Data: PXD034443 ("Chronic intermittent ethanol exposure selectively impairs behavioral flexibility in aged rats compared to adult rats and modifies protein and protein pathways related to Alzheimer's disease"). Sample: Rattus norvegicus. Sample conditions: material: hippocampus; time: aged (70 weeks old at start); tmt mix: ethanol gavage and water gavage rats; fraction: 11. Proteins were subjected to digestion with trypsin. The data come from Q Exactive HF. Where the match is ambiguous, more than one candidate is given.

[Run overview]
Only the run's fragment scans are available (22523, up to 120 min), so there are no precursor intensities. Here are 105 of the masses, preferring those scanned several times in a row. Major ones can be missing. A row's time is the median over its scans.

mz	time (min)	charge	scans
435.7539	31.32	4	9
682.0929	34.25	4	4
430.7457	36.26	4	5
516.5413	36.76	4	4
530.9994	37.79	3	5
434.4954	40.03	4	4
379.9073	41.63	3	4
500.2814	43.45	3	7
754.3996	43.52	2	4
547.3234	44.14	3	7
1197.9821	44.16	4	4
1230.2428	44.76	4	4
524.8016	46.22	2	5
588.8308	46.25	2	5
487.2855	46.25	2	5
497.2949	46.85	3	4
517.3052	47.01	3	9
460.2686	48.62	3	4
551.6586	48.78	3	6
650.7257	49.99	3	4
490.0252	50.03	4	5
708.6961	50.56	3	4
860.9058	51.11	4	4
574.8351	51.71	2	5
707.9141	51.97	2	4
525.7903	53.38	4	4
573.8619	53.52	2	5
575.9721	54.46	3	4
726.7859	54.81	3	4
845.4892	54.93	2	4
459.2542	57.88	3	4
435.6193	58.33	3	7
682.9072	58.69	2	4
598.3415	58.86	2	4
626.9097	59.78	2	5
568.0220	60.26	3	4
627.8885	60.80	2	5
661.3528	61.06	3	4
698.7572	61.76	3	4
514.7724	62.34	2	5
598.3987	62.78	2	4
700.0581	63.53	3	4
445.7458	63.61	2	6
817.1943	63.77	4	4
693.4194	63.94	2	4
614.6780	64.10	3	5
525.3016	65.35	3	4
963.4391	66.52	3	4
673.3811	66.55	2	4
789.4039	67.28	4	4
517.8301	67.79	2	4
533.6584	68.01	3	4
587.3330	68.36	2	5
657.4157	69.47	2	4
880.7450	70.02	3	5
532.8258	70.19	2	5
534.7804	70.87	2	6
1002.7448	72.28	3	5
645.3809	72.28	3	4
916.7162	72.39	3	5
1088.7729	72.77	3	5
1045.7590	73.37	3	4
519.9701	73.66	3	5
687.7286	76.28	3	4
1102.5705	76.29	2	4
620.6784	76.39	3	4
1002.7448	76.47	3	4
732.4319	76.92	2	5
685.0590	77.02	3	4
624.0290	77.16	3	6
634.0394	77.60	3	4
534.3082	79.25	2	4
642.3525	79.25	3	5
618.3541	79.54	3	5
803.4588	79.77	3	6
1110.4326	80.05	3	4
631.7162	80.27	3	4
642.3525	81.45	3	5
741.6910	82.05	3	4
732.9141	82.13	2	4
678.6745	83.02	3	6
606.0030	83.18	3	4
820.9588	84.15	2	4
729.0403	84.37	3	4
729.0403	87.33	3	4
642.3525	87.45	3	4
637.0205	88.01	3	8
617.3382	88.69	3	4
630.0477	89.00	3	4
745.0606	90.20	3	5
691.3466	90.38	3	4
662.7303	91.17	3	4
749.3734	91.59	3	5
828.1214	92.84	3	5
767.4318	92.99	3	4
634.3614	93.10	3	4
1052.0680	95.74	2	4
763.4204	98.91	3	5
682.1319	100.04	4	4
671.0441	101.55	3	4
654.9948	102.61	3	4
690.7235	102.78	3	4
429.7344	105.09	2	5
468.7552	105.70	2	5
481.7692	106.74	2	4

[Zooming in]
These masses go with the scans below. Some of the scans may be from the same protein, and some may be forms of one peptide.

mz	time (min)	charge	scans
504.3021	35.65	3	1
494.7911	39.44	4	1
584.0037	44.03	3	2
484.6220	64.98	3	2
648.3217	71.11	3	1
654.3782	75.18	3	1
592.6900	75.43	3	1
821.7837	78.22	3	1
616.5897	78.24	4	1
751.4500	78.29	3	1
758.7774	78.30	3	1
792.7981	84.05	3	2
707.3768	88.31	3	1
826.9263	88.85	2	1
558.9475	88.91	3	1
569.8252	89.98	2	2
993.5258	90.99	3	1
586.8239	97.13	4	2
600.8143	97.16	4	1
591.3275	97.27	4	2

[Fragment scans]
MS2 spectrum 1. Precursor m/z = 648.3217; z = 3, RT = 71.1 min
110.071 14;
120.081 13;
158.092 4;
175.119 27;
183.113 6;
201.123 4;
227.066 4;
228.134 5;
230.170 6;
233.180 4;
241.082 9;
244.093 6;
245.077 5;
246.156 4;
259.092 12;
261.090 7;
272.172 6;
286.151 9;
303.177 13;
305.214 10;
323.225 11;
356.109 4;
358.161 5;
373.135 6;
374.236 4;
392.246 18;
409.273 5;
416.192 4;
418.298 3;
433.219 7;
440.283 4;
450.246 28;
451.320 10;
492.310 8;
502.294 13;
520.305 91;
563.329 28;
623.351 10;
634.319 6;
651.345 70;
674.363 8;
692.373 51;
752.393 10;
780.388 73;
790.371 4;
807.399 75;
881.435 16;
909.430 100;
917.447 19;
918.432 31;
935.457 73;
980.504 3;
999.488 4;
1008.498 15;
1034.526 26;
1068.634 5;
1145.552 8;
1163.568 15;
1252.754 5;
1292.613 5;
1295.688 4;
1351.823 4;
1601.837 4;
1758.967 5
Interpreted peaks: {"y1 +R": 175.119, "y2 +Q": 303.177, "y3 +F": 450.246, "y4 +L": 563.329, "y5 +E": 692.373, "y6 +D": 807.399, "y7 +Q": 935.457, "y8 +V": 1034.526, "y9 +E": 1163.568, "y10 +E": 1292.613, "b1 +[TMTpro]-S": 392.246, "b2 +Q": 520.305, "b3 +M": 651.345, "b4 +E": 780.388, "b5 +E": 909.430, "b6 +V": 1008.498, "y1-NH3": 158.092, "y2-NH3": 286.151, "y3-NH3": 433.219, "y5-H2O": 674.363, "y6-NH3": 790.371, "y7-H2O": 917.447, "y7-NH3": 918.432, "y9-H2O": 1145.552, "b2-H2O": 502.294, "b3-NH3": 634.319, "a2": 492.310, "a3": 623.351, "a4": 752.393, "a5": 881.435, "a6": 980.504, "internal DE-H2O": 227.066, "internal VQ": 228.134, "internal EE-H2O": 241.082, "internal QD": 244.093, "internal DE": 245.077, "internal EE": 259.092, "internal ME": 261.090, "internal EEV": 358.161, "internal QDE": 373.135, "imm(F)": 120.081, "tag ion": 305.214}
Best hit: [TMTpro]-SQMEEVQDELFQR
Confidence: firm
From: Epidermal growth factor receptor kinase substrate 8 (Eps8, F1M3L7)

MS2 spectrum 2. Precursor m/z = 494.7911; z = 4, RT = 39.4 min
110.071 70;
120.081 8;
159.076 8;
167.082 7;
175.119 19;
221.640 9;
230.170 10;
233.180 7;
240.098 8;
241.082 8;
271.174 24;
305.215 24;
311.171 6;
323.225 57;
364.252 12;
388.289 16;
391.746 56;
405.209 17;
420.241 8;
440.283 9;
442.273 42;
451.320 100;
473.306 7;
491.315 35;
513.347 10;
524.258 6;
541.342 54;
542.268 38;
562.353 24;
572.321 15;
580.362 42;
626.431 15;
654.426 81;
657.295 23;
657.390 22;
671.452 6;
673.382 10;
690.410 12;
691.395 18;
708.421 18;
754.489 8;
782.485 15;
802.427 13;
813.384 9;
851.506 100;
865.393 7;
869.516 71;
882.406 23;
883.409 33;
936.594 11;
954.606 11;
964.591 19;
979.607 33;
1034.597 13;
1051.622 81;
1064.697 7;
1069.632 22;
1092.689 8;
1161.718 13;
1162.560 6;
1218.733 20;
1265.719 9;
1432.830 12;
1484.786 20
Interpreted peaks: {"y1 +K[TMTpro]": 451.320, "y2 +E": 580.362, "y3 +Q": 708.421, "b1 +[TMTpro]-H": 442.273, "b1++": 221.640, "b2 +V": 541.342, "b2++": 271.174, "b3 +I": 654.426, "b4 +Q": 782.485, "b4++": 391.746, "b5 +S": 869.516, "b7 +IS": 1069.632, "y2-H2O": 562.353, "y3-H2O": 690.410, "y3-NH3": 691.395, "b5-H2O": 851.506, "b6-H2O": 964.591, "b7-H2O": 1051.622, "a2": 513.347, "a3": 626.431, "a4": 754.489, "internal SA": 159.076, "imm(H)": 110.071, "tag ion": 305.215}
Best hit: [TMTpro]-HVIQSISAQQEK[TMTpro]
Confidence: firm
From: ATP synthase peripheral stalk subunit b, mitochondrial (Atp5pb, P19511)

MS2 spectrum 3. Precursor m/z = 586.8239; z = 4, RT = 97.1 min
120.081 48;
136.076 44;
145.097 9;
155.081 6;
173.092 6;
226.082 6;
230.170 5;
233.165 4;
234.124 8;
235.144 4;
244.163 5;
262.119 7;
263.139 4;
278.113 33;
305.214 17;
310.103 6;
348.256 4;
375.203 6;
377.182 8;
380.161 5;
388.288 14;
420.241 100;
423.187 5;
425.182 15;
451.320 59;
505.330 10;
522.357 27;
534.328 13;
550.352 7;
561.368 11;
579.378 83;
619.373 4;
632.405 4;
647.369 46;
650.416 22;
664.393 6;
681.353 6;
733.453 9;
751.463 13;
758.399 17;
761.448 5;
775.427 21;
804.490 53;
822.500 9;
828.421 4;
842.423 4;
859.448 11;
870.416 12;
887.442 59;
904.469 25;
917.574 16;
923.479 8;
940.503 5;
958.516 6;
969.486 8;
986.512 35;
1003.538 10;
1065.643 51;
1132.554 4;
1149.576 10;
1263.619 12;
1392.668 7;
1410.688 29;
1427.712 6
Interpreted peaks: -
Best hit: no reliable match

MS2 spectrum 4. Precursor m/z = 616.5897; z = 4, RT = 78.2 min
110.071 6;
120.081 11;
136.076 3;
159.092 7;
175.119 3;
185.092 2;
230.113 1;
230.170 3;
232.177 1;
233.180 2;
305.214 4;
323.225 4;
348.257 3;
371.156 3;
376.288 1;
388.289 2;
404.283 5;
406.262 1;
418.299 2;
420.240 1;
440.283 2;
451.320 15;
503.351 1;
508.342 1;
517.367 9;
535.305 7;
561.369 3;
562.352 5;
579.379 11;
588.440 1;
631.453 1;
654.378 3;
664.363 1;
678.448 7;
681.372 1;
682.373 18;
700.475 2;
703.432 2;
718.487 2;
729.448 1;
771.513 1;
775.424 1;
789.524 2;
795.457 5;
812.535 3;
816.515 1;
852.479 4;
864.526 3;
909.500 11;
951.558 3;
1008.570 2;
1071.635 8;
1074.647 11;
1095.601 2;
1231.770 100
Interpreted peaks: {"y1 +K[TMTpro]": 451.320, "y2 +Q": 579.379, "y3 +V": 678.448, "y4 +W": 864.526, "y5 +S": 951.558, "b1 +[TMTpro]-T": 406.262, "b2 +E": 535.305, "b3 +F": 682.373, "b4 +I": 795.457, "b5 +G": 852.479, "b6 +G": 909.500, "b7 +V": 1008.570, "b8 +S": 1095.601, "y2-H2O": 561.369, "y2-NH3": 562.352, "b3-H2O": 664.363, "a3": 654.378, "imm(F)": 120.081, "imm(W)": 159.092, "tag ion": 305.214}
Best hit: [TMTpro]-TEFIGGVSSTTQSWVQK[TMTpro]
Confidence: firm
From: Erythrocyte membrane protein band 4.1-like 3 (Epb41l3, A6KF70)

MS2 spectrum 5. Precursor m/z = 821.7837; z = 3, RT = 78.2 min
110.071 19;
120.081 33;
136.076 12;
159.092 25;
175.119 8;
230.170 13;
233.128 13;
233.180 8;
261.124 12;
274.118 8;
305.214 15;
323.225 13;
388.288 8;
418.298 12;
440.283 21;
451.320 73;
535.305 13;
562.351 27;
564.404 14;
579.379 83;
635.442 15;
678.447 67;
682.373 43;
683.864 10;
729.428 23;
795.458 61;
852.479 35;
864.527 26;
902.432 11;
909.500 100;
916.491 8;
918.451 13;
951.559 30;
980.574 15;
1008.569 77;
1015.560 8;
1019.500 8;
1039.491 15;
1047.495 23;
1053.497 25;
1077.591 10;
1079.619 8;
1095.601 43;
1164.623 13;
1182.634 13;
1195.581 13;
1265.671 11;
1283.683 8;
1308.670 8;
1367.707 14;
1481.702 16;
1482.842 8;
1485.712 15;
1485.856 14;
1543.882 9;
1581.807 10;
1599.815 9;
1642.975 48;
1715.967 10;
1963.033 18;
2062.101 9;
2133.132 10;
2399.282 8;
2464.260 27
The same neutral mass as scan 4, at another charge and at about the same time. Shared peaks include scan 4's b6, b7, b8, y1, y2, y3, y4 and y5.
Interpreted peaks: {"y1 +K[TMTpro]": 451.320, "y2 +Q": 579.379, "y3 +V": 678.447, "y4 +W": 864.527, "y5 +S": 951.559, "y6 +Q": 1079.619, "b2 +[TMTpro]-TE": 535.305, "b3 +F": 682.373, "b4 +I": 795.458, "b5 +G": 852.479, "b6 +G": 909.500, "b7 +V": 1008.569, "b8 +S": 1095.601, "b9 +S": 1182.634, "b10 +T": 1283.683, "b13 +TQS": 1599.815, "y2-NH3": 562.351, "b8-H2O": 1077.591, "b9-H2O": 1164.623, "b10-H2O": 1265.671, "b13-H2O": 1581.807, "a7": 980.574, "internal SW": 274.118, "imm(F)": 120.081, "imm(W)": 159.092, "tag ion": 305.214}
Best hit: [TMTpro]-TEFIGGVSSTTQSWVQK[TMTpro]
Confidence: firm
From: Erythrocyte membrane protein band 4.1-like 3 (Epb41l3, A6KF70)

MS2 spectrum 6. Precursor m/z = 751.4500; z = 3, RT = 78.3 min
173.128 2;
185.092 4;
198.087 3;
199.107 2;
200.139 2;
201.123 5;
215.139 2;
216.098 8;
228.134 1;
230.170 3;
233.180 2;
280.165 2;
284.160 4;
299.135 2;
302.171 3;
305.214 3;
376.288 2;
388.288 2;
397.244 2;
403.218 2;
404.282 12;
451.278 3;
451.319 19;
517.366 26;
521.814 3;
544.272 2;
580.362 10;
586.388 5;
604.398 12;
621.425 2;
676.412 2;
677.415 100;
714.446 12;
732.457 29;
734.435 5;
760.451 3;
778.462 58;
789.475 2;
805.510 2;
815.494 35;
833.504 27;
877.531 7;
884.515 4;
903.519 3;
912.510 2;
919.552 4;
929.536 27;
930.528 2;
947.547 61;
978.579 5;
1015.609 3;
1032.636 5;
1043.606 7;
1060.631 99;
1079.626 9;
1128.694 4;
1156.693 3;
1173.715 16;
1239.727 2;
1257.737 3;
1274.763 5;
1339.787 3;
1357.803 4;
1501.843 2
Interpreted peaks: {"y1 +K[TMTpro]": 451.319, "y2 +E": 580.362, "y3 +P": 677.415, "y4 +T": 778.462, "y5 +V": 877.531, "y6 +T": 978.579, "y7 +T": 1079.626, "b1 +[TMTpro]-V": 404.282, "b2 +I": 517.366, "b3 +S": 604.398, "b4 +Q": 732.457, "b5 +T": 833.504, "b6 +N": 947.547, "b7 +L": 1060.631, "b8 +I": 1173.715, "b9 +T": 1274.763, "y4-H2O": 760.451, "b3-H2O": 586.388, "b4-H2O": 714.446, "b5-H2O": 815.494, "b6-H2O": 929.536, "b6-NH3": 930.528, "b7-NH3": 1043.606, "b8-NH3": 1156.693, "b9-NH3": 1257.737, "b10-H2O": 1357.803, "a1": 376.288, "a5": 805.510, "a6": 919.552, "a7": 1032.636, "internal IS-CO": 173.128, "internal SQ-H2O": 198.087, "internal TP": 199.107, "internal NL-CO": 200.139, "internal IS": 201.123, "internal IT": 215.139, "internal SQ": 216.098, "internal NL": 228.134, "internal TTV-H2O": 284.160, "internal TTV": 302.171, "internal TTVT": 403.218, "tag ion": 305.214}
Best hit: [TMTpro]-VISQTNLITTVTPEK[TMTpro]
Confidence: firm
From: Erythrocyte membrane protein band 4.1-like 3 (Epb41l3, A6KF70)

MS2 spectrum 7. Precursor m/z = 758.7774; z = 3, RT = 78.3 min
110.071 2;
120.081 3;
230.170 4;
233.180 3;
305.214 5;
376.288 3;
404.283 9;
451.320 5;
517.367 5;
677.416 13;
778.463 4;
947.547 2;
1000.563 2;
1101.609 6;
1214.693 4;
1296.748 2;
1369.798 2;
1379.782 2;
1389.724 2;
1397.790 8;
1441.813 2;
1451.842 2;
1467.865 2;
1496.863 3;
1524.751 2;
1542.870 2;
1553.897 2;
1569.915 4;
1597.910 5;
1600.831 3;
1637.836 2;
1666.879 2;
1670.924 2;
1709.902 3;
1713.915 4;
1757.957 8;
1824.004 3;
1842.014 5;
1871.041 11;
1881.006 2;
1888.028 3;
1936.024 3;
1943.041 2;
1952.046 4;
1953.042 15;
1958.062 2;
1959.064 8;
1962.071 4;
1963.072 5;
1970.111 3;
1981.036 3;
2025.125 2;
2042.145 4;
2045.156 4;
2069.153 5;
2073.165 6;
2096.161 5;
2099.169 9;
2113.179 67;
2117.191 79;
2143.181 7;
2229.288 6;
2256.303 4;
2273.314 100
Interpreted peaks: -
Best hit: unidentified

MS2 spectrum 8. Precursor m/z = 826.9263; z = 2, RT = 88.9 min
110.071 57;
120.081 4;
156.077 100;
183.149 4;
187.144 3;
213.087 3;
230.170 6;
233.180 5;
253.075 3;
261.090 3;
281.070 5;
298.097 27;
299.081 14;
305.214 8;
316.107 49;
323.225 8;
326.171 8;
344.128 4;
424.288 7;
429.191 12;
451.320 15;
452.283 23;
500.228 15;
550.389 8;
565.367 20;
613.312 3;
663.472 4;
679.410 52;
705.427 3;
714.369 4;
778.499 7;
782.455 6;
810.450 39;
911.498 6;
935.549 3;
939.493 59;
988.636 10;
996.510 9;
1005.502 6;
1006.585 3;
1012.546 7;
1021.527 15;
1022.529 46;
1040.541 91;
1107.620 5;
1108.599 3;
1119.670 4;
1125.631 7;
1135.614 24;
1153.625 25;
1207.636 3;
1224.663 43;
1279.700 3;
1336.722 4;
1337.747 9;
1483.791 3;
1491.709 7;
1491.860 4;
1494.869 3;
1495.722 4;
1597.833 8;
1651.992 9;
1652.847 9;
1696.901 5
Interpreted peaks: {"y1 +H": 156.077, "y2 +C[Carbamidomethyl]": 316.107, "y3 +L": 429.191, "y4 +A": 500.228, "y5 +I": 613.312, "b1 +[TMTpro]-F": 452.283, "b2 +L": 565.367, "b3 +N": 679.410, "b4 +M": 810.450, "b5 +E": 939.493, "b6 +T": 1040.541, "b7 +I": 1153.625, "b8 +A": 1224.663, "b9 +L": 1337.747, "y2-H2O": 298.097, "b6-H2O": 1022.529, "b7-H2O": 1135.614, "b8-NH3": 1207.636, "a1": 424.288, "a4": 782.455, "a5": 911.498, "a6": 1012.546, "a7": 1125.631, "precursor": 1652.847, "internal ME": 261.090, "imm(H)": 110.071, "imm(F)": 120.081, "tag ion": 305.214}
Best hit: [TMTpro]-FLNMETIALC[Carbamidomethyl]H
Confidence: firm
From: Calcineurin B homologous protein 3 (Tesc, A0ABK0LJW1)

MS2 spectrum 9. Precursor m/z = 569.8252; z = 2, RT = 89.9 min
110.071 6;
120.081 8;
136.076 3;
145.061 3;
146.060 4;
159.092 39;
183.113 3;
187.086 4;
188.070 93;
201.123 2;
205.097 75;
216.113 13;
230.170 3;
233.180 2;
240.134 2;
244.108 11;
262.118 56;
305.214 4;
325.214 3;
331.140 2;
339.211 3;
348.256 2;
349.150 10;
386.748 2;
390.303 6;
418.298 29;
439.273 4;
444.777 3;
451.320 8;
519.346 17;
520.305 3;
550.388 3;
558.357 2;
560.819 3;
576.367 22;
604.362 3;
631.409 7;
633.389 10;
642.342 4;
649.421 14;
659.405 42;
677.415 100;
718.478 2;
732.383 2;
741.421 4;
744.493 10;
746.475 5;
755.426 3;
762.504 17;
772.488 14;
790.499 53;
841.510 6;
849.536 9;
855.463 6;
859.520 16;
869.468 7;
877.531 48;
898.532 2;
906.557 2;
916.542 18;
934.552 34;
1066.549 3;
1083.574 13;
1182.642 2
Interpreted peaks: {"y1 +W": 205.097, "y2 +G": 262.118, "y3 +S": 349.150, "b1 +[TMTpro]-L": 418.298, "b2 +T": 519.346, "b3 +G": 576.367, "b4 +T": 677.415, "b5 +L": 790.499, "b6 +S": 877.531, "b7 +G": 934.552, "y1-H2O": 187.086, "y2-H2O": 244.108, "y3-H2O": 331.140, "b3-H2O": 558.357, "b4-H2O": 659.405, "b5-H2O": 772.488, "b6-H2O": 859.520, "b7-H2O": 916.542, "a1": 390.303, "a4": 649.421, "a5": 762.504, "a6": 849.536, "a7": 906.557, "precursor-H2O++": 560.819, "internal SG": 145.061, "internal LS-H2O": 183.113, "internal LS": 201.123, "imm(W)": 159.092, "tag ion": 305.214}
Best hit: [TMTpro]-LTGTLSGW
Confidence: firm
From: Aconitate hydratase, mitochondrial (Aco2, Q9ER34)

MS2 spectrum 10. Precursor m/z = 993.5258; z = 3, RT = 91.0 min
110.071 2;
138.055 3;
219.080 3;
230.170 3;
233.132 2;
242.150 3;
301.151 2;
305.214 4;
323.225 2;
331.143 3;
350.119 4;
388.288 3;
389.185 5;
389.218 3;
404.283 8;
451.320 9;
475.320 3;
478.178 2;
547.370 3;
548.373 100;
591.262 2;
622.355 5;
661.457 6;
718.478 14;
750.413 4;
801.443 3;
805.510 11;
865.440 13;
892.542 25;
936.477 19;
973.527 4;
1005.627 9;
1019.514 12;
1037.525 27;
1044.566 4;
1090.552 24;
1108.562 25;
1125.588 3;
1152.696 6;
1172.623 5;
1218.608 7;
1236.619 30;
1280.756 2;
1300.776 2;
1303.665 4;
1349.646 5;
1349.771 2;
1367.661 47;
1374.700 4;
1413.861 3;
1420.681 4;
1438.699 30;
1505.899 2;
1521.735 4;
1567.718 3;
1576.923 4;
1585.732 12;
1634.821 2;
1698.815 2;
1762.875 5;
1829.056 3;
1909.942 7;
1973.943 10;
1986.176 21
Interpreted peaks: {"y1 +K[TMTpro]": 451.320, "y2 +P": 548.373, "y3 +L": 661.457, "y4 +G": 718.478, "y5 +S": 805.510, "y6 +S": 892.542, "y7 +I": 1005.627, "y8 +F": 1152.696, "y9 +Q": 1280.756, "b1 +[TMTpro]-V": 404.283, "b2 +A": 475.320, "b3 +M[Oxidation]": 622.355, "b4 +Q": 750.413, "b5 +D": 865.440, "b6 +A": 936.477, "b7 +T": 1037.525, "b8 +A": 1108.562, "b9 +Q": 1236.619, "b10 +M": 1367.661, "b11 +A": 1438.699, "b12 +M[Oxidation]": 1585.732, "b13 +L": 1698.815, "b15 +QF": 1973.943, "b5-CH4SO": 801.443, "b7-CH4SO": 973.527, "b7-H2O": 1019.514, "b8-CH4SO": 1044.566, "b8-H2O": 1090.552, "b9-CH4SO": 1172.623, "b9-H2O": 1218.608, "b10-CH4SO": 1303.665, "b10-H2O": 1349.646, "b11-CH4SO": 1374.700, "b11-H2O": 1420.681, "b12-CH4SO": 1521.735, "b12-H2O": 1567.718, "b13-CH4SO": 1634.821, "b14-CH4SO": 1762.875, "b15-CH4SO": 1909.942, "internal AM[Oxidation]": 219.080, "internal LQ": 242.150, "internal TAQ": 301.151, "internal AQM": 331.143, "internal MAM[Oxidation]": 350.119, "internal M[Oxidation]LQ": 389.185, "internal LQF": 389.218, "internal QMAM[Oxidation]": 478.178, "tag ion": 305.214}
Best hit: [TMTpro]-VAM[Oxidation]QDATAQMAM[Oxidation]LQFISSGLPK[TMTpro]
Confidence: firm
From: Aconitate hydratase, mitochondrial (Aco2, Q9ER34)

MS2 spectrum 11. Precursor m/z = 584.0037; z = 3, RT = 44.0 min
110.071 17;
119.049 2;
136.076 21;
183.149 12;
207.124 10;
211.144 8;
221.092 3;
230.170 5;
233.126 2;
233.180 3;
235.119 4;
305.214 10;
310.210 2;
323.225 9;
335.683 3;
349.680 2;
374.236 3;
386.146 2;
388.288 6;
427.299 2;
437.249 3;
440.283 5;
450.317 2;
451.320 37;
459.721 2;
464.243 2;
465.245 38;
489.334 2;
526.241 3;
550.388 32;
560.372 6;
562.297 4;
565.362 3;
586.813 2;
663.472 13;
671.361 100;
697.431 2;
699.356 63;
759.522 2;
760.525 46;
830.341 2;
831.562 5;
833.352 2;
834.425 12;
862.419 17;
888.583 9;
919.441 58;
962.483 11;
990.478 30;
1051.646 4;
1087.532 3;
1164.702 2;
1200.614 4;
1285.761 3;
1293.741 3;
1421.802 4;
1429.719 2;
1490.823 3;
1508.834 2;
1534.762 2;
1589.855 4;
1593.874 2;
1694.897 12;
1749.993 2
Interpreted peaks: {"y1 +K[TMTpro]": 451.320, "y2 +V": 550.388, "y3 +L": 663.472, "y4 +P": 760.525, "y5 +A": 831.562, "y6 +G": 888.583, "y7 +Y": 1051.646, "y9 +PH": 1285.761, "b1 +[TMTpro]-C[Carbamidomethyl]": 465.245, "b2 +P": 562.297, "b3 +H": 699.356, "b4 +Y": 862.419, "b5 +G": 919.441, "b6 +A": 990.478, "b7 +P": 1087.532, "b8 +L": 1200.614, "a1": 437.249, "a3": 671.361, "a4": 834.425, "a6": 962.483, "precursor": 1749.993, "internal PL-CO": 183.149, "internal PH-CO": 207.124, "internal PL": 211.144, "internal YG": 221.092, "internal PH": 235.119, "internal PLV": 310.210, "internal PHYGA": 526.241, "imm(H)": 110.071, "imm(Y)": 136.076, "tag ion": 305.214}
Best hit: [TMTpro]-C[Carbamidomethyl]PHYGAPLVK[TMTpro]
Confidence: firm
From: Apoptosis-inducing factor 3 (Aifm3, D3ZF03)

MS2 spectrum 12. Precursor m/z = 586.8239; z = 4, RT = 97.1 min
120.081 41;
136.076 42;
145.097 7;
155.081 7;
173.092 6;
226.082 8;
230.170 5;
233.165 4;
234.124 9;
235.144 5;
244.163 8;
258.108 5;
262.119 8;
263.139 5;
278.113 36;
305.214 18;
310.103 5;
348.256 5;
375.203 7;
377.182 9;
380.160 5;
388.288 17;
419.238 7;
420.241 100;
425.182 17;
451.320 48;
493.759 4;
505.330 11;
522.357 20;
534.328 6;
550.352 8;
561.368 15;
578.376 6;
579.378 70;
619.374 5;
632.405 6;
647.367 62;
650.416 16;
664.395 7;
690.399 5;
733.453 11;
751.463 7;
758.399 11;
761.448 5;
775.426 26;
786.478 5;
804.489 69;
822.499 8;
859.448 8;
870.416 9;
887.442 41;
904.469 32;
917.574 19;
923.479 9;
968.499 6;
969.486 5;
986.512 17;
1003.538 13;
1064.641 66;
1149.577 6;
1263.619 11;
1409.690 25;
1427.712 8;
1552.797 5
Interpreted peaks: -
Best hit: unassigned

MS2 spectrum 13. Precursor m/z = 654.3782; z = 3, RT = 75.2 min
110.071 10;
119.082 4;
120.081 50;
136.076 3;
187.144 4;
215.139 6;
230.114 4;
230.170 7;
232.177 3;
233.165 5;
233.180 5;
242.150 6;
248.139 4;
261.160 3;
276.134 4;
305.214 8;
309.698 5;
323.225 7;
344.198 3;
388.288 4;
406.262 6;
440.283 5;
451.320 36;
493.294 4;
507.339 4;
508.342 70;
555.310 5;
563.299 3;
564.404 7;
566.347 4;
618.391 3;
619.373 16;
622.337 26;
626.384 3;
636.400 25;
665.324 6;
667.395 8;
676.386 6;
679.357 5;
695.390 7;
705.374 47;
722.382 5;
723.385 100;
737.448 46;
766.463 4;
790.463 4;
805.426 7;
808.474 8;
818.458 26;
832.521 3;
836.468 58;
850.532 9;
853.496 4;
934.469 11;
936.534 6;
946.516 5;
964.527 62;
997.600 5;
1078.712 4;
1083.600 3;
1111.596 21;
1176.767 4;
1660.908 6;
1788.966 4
Interpreted peaks: {"y1 +K[TMTpro]": 451.320, "y2 +G": 508.342, "y3 +Q": 636.400, "y4 +T": 737.448, "y5 +L": 850.532, "y6 +F": 997.600, "b1 +[TMTpro]-T": 406.262, "b2 +S": 493.294, "b3 +E": 622.337, "b4 +T": 723.385, "b5 +I": 836.468, "b6 +Q": 964.527, "b7 +F": 1111.596, "y3-H2O": 618.391, "y3-NH3": 619.373, "y5-H2O": 832.521, "b4-H2O": 705.374, "b5-H2O": 818.458, "b6-H2O": 946.516, "a4": 695.390, "a5": 808.474, "a6": 936.534, "a7": 1083.600, "internal TI-CO": 187.144, "internal TI": 215.139, "internal TQ": 230.114, "internal FL-CO": 233.165, "internal IQ": 242.150, "internal QF-CO": 248.139, "internal FL": 261.160, "internal QF": 276.134, "imm(F)": 120.081, "tag ion": 305.214}
Best hit: [TMTpro]-TSETIQFLTQGK[TMTpro]
Confidence: firm
From: EEF1A lysine methyltransferase 1 (RGD1306762_predicted, A6KHC3)

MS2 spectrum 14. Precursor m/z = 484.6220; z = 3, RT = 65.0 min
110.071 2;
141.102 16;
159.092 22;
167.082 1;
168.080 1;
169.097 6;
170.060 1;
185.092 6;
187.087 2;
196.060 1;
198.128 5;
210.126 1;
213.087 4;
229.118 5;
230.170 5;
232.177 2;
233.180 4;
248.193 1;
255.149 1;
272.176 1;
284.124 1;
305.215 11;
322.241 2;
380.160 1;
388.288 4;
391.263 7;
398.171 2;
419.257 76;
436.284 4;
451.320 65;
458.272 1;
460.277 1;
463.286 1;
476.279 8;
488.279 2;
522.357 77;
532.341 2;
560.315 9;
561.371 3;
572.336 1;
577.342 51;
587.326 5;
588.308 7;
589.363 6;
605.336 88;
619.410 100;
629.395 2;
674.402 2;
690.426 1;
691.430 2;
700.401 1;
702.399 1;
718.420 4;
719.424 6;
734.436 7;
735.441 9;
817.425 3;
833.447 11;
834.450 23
Interpreted peaks: {"y1 +K[TMTpro]": 451.320, "y2 +A": 522.357, "y3 +P": 619.410, "y4 +D": 734.436, "b1 +[TMTpro]-N": 419.257, "b2 +W": 605.336, "b3 +L": 718.420, "b4 +D": 833.447, "b2-H2O": 587.326, "b2-NH3": 588.308, "a1": 391.263, "a2": 577.342, "a3": 690.426, "internal PA-CO": 141.102, "internal PA": 169.097, "internal DP-CO": 185.092, "internal DP": 213.087, "internal LD": 229.118, "internal DPA": 284.124, "imm(W)": 159.092, "tag ion": 305.215}
Best hit: [TMTpro]-NWLDPAK[TMTpro]
Confidence: firm
From: Erythrocyte membrane protein band 4.1-like 3 (Epb41l3, A6KF70)

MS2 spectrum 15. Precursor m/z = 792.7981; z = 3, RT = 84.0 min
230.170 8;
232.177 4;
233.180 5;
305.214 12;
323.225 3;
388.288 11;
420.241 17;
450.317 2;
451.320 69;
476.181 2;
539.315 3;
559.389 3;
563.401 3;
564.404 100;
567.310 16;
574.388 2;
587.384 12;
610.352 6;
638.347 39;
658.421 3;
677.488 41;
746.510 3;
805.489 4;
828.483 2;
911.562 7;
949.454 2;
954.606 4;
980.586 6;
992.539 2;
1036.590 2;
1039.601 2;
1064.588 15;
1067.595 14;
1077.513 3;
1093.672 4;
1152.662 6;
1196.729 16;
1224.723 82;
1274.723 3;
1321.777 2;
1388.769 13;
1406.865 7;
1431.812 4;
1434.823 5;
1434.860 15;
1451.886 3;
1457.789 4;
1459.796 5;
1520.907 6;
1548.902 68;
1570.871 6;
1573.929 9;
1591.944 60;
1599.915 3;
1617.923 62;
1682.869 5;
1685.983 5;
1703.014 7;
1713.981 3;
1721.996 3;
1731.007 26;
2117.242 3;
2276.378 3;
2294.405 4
Interpreted peaks: {"y1 +K[TMTpro]": 451.320, "y2 +I": 564.404, "y3 +I": 677.488, "y4 +C[Trioxidation]": 828.483, "y7 +PLN": 1152.662, "b1 +[TMTpro]-D": 420.241, "b2 +F": 567.310, "b3 +A": 638.347, "b6 +PGK[TMTpro]": 1224.723, "b7 +P": 1321.777, "b8 +L": 1434.860, "b9 +N": 1548.902, "b10-NH3": 1682.869, "a2": 539.315, "a3": 610.352, "a6": 1196.729, "a8": 1406.865, "a9": 1520.907, "internal PLNC[Trioxidation]": 476.181, "internal PGK[TMTpro]": 587.384, "internal APGK[TMTpro]": 658.421, "internal PGK[TMTpro]PLN": 911.562, "tag ion": 305.214}
Best hit: [TMTpro]-DFAPGK[TMTpro]PLNC[Trioxidation]IIK[TMTpro]
Confidence: good
From: Aconitate hydratase, mitochondrial (Aco2, Q9ER34)

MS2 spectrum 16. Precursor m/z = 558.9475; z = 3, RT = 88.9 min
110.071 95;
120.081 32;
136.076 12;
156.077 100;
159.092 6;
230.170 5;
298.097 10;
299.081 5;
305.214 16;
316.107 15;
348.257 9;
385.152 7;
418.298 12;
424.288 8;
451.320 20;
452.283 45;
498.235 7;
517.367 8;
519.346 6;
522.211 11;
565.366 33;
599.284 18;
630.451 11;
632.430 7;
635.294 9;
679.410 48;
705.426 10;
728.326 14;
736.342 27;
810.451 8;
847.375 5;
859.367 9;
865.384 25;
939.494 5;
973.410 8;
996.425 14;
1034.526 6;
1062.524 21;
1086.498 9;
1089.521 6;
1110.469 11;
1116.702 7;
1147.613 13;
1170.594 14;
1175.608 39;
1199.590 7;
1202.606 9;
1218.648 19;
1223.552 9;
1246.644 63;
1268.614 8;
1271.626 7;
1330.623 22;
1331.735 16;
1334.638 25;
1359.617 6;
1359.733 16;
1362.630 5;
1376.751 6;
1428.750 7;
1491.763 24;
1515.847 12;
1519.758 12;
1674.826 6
Interpreted peaks: -
Best hit: no confident match

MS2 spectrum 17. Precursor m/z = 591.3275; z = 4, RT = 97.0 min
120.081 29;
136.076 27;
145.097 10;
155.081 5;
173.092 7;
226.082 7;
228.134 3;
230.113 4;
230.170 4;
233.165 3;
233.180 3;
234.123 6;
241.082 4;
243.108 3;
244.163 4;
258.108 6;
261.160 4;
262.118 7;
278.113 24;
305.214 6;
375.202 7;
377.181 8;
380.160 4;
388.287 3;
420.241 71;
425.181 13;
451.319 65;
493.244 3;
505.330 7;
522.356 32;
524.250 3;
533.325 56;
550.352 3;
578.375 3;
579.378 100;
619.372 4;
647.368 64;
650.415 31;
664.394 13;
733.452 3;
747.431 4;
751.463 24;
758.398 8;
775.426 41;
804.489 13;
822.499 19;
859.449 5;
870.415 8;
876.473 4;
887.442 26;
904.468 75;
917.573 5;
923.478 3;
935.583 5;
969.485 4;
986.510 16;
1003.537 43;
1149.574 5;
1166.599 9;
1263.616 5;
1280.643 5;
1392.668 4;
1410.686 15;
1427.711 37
Interpreted peaks: {"y1 +K[TMTpro]": 451.319, "y2 +A": 522.356, "y3 +G": 579.378, "y4 +A": 650.415, "y5 +T": 751.463, "y6 +A": 822.499, "y7 +L": 935.583, "b1 +[TMTpro]-D": 420.241, "b2 +I": 533.325, "b3 +N": 647.368, "b4 +Q": 775.426, "b5 +E": 904.468, "b6 +V": 1003.537, "b7 +Y": 1166.599, "b8 +N": 1280.643, "b9 +F": 1427.711, "y5-H2O": 733.452, "y6-H2O": 804.489, "y7-H2O": 917.573, "b4-NH3": 758.398, "b5-NH3": 887.442, "b6-NH3": 986.510, "b7-NH3": 1149.574, "b8-NH3": 1263.616, "b9-NH3": 1410.686, "a2": 505.330, "a3": 619.372, "a4": 747.431, "a5": 876.473, "internal AT-CO": 145.097, "internal AT-H2O": 155.081, "internal AT": 173.092, "internal IN": 228.134, "internal TAG": 230.113, "internal FL-CO": 233.165, "internal NF-CO": 234.123, "internal NQ": 243.108, "internal QE": 258.108, "internal FL": 261.160, "internal NF": 262.118, "internal YN": 278.113, "internal NFL": 375.202, "internal VYN": 377.181, "internal YNF": 425.181, "internal VYNF": 524.250, "imm(F)": 120.081, "imm(Y)": 136.076, "tag ion": 305.214}
Best hit: [TMTpro]-DINQEVYNFLATAGAK[TMTpro]
Confidence: firm
From: Aconitate hydratase, mitochondrial (Aco2, Q9ER34)

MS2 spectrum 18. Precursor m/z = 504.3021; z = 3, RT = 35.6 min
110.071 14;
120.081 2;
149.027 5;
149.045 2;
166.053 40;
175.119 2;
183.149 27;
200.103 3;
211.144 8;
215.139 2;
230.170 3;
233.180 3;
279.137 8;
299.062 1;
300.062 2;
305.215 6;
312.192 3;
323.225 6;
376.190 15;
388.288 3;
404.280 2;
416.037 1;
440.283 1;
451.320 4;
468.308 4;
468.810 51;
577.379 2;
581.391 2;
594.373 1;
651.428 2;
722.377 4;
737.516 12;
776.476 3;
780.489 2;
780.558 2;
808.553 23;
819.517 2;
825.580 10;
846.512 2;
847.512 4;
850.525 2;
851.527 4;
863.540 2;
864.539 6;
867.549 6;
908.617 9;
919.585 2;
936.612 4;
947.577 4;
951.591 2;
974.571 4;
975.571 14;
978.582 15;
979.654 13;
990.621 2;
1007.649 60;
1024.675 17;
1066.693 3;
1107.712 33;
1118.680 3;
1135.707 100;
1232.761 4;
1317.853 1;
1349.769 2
Interpreted peaks: {"y1 +M[Oxidation]": 166.053, "y2 +I": 279.137, "y3 +P": 376.190, "b1 +[TMTpro]-K[TMTpro]": 737.516, "b2 +A": 808.553, "b3 +Q": 936.612, "b3++": 468.810, "b4 +A": 1007.649, "b5 +Q": 1135.707, "b6 +P": 1232.761, "y2-CH4SO": 215.139, "y3-CH4SO": 312.192, "b3-NH3": 919.585, "b4-NH3": 990.621, "b5-NH3": 1118.680, "a2": 780.558, "a3": 908.617, "a4": 979.654, "a5": 1107.712, "internal PI-CO": 183.149, "internal AQ": 200.103, "internal PI": 211.144, "tag ion": 305.215}
Best hit: [TMTpro]-K[TMTpro]AQAQPIM[Oxidation]
Confidence: firm
From: ATP synthase peripheral stalk subunit b, mitochondrial (Atp5pb, P19511)

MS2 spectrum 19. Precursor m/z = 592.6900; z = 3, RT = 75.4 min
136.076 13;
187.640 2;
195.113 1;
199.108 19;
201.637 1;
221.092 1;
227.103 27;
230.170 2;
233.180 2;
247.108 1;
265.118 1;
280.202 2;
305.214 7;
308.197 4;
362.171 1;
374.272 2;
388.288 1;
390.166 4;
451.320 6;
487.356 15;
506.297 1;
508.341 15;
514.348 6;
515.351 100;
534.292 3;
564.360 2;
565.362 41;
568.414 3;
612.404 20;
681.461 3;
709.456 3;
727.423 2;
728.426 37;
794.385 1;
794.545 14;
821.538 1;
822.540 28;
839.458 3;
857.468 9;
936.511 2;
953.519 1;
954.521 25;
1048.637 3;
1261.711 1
Interpreted peaks: {"y1 +K[TMTpro]": 451.320, "y2 +G": 508.341, "y3 +G": 565.362, "y4 +Y": 728.426, "y5 +E": 857.468, "y6 +P": 954.521, "y9 +PPL": 1261.711, "b2 +[TMTpro]-PL": 515.351, "b3 +P": 612.404, "b4 +P": 709.456, "b5 +L": 822.540, "b7 +PE": 1048.637, "y5-H2O": 839.458, "y6-H2O": 936.511, "a1": 374.272, "a2": 487.356, "a4": 681.461, "a5": 794.545, "internal PP": 195.113, "internal PE-CO": 199.108, "internal YG": 221.092, "internal PE": 227.103, "internal LPP": 308.197, "internal PEY": 390.166, "internal PPLPE": 534.292, "imm(Y)": 136.076, "tag ion": 305.214}
Best hit: [TMTpro]-PLPPLPEYGGK[TMTpro]
Confidence: firm
From: ATP synthase peripheral stalk subunit b, mitochondrial (Atp5pb, P19511)

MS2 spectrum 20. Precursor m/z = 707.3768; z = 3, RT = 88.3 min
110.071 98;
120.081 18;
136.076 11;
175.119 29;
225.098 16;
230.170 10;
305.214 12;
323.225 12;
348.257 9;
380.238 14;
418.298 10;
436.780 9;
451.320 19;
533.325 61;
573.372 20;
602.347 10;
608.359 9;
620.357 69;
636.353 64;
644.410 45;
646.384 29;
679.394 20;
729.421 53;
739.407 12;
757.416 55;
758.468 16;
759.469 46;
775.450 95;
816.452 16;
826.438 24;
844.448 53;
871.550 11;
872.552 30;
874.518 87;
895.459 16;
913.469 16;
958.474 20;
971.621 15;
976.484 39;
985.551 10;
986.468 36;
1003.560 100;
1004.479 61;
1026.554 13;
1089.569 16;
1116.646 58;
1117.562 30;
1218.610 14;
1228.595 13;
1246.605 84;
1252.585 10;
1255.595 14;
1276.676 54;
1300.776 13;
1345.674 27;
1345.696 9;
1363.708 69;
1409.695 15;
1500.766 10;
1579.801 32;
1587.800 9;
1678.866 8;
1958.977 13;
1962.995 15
Interpreted peaks: {"y1 +R": 175.119, "y5": 573.372, "y6 +A": 644.410, "y7 +M": 775.450, "y8 +V": 874.518, "y9 +E": 1003.560, "y10 +L": 1116.646, "y11 +C[Carbamidomethyl]": 1276.676, "y12 +S": 1363.708, "y13 +H": 1500.766, "y14 +S": 1587.800, "b1 +[TMTpro]-L": 418.298, "b2 +D": 533.325, "b3 +S": 620.357, "b4 +H": 757.416, "b5 +S": 844.448, "b6 +C[Carbamidomethyl]": 1004.479, "b7 +L": 1117.562, "b8 +E": 1246.605, "b9 +V": 1345.674, "y9-H2O": 985.551, "y12-H2O": 1345.696, "b3-H2O": 602.347, "b4-H2O": 739.407, "b5-H2O": 826.438, "b6-H2O": 986.468, "b8-H2O": 1228.595, "a4": 729.421, "a5": 816.452, "a6": 976.484, "a7": 1089.569, "a8": 1218.610, "internal SH": 225.098, "imm(H)": 110.071, "tag ion": 305.214}
Best hit: [TMTpro]-LDSHSC[Carbamidomethyl]LEVMAATLLR
Confidence: firm
From: Aminopeptidase B (Rnpep, O09175)

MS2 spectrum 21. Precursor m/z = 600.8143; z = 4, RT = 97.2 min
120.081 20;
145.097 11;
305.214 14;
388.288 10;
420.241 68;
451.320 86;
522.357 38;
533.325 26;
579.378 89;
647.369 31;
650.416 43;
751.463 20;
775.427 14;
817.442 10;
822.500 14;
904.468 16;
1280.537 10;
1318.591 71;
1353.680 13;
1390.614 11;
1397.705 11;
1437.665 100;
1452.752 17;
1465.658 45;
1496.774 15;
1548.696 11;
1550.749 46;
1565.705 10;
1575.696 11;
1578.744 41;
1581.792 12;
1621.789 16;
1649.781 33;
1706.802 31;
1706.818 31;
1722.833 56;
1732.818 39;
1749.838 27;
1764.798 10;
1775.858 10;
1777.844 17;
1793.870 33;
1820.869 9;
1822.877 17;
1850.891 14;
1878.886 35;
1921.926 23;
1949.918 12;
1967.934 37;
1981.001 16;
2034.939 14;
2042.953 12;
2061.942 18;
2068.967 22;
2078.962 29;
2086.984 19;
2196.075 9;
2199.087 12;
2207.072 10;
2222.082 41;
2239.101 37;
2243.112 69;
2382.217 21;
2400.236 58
Interpreted peaks: -
Best hit: unknown

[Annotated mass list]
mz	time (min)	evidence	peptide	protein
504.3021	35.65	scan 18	[TMTpro]-K[TMTpro]AQAQPIM[Oxidation]	Atp5pb
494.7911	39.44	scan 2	[TMTpro]-HVIQSISAQQEK[TMTpro]	Atp5pb
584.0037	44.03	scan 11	[TMTpro]-C[Carbamidomethyl]PHYGAPLVK[TMTpro]	Aifm3
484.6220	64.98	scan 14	[TMTpro]-NWLDPAK[TMTpro]	Epb41l3
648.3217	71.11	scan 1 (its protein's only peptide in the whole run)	[TMTpro]-SQMEEVQDELFQR	Eps8 (rests on one peptide)
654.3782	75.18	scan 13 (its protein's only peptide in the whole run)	[TMTpro]-TSETIQFLTQGK[TMTpro]	EEF1A lysine methyltransferase 1 (A6KHC3) (rests on one peptide)
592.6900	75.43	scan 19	[TMTpro]-PLPPLPEYGGK[TMTpro]	Atp5pb
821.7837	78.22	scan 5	[TMTpro]-TEFIGGVSSTTQSWVQK[TMTpro]	Epb41l3
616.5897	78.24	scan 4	[TMTpro]-TEFIGGVSSTTQSWVQK[TMTpro]	Epb41l3
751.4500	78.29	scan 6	[TMTpro]-VISQTNLITTVTPEK[TMTpro]	Epb41l3
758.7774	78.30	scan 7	unknown	-
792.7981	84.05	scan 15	[TMTpro]-DFAPGK[TMTpro]PLNC[Trioxidation]IIK[TMTpro]	Aco2
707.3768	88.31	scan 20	[TMTpro]-LDSHSC[Carbamidomethyl]LEVMAATLLR	Rnpep
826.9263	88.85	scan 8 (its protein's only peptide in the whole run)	[TMTpro]-FLNMETIALC[Carbamidomethyl]H	Tesc (rests on one peptide)
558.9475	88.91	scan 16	unknown	-
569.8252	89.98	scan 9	[TMTpro]-LTGTLSGW	Aco2
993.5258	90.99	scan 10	[TMTpro]-VAM[Oxidation]QDATAQMAM[Oxidation]LQFISSGLPK[TMTpro]	Aco2
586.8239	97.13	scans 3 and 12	unknown	-
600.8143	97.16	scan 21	unknown	-
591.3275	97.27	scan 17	[TMTpro]-DINQEVYNFLATAGAK[TMTpro]	Aco2

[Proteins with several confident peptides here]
- Scans 2, 18 and 19: 3 peptides of ATP synthase peripheral stalk subunit b, mitochondrial (Atp5pb, P19511). These scans cover residues 43-53, 222-233 and 249-256 of its 256 residues.
- Scans 4, 5, 6 and 14: 3 peptides of Erythrocyte membrane protein band 4.1-like 3 (Epb41l3, A6KF70). These scans cover residues 166-172, 479-493 and 825-841 of its 1105 residues.
- Scans 9, 10, 15 and 17: 4 peptides of Aconitate hydratase, mitochondrial (Aco2, Q9ER34). These scans cover residues 96-117, 145-160, 234-241 and 731-743 of its 780 residues.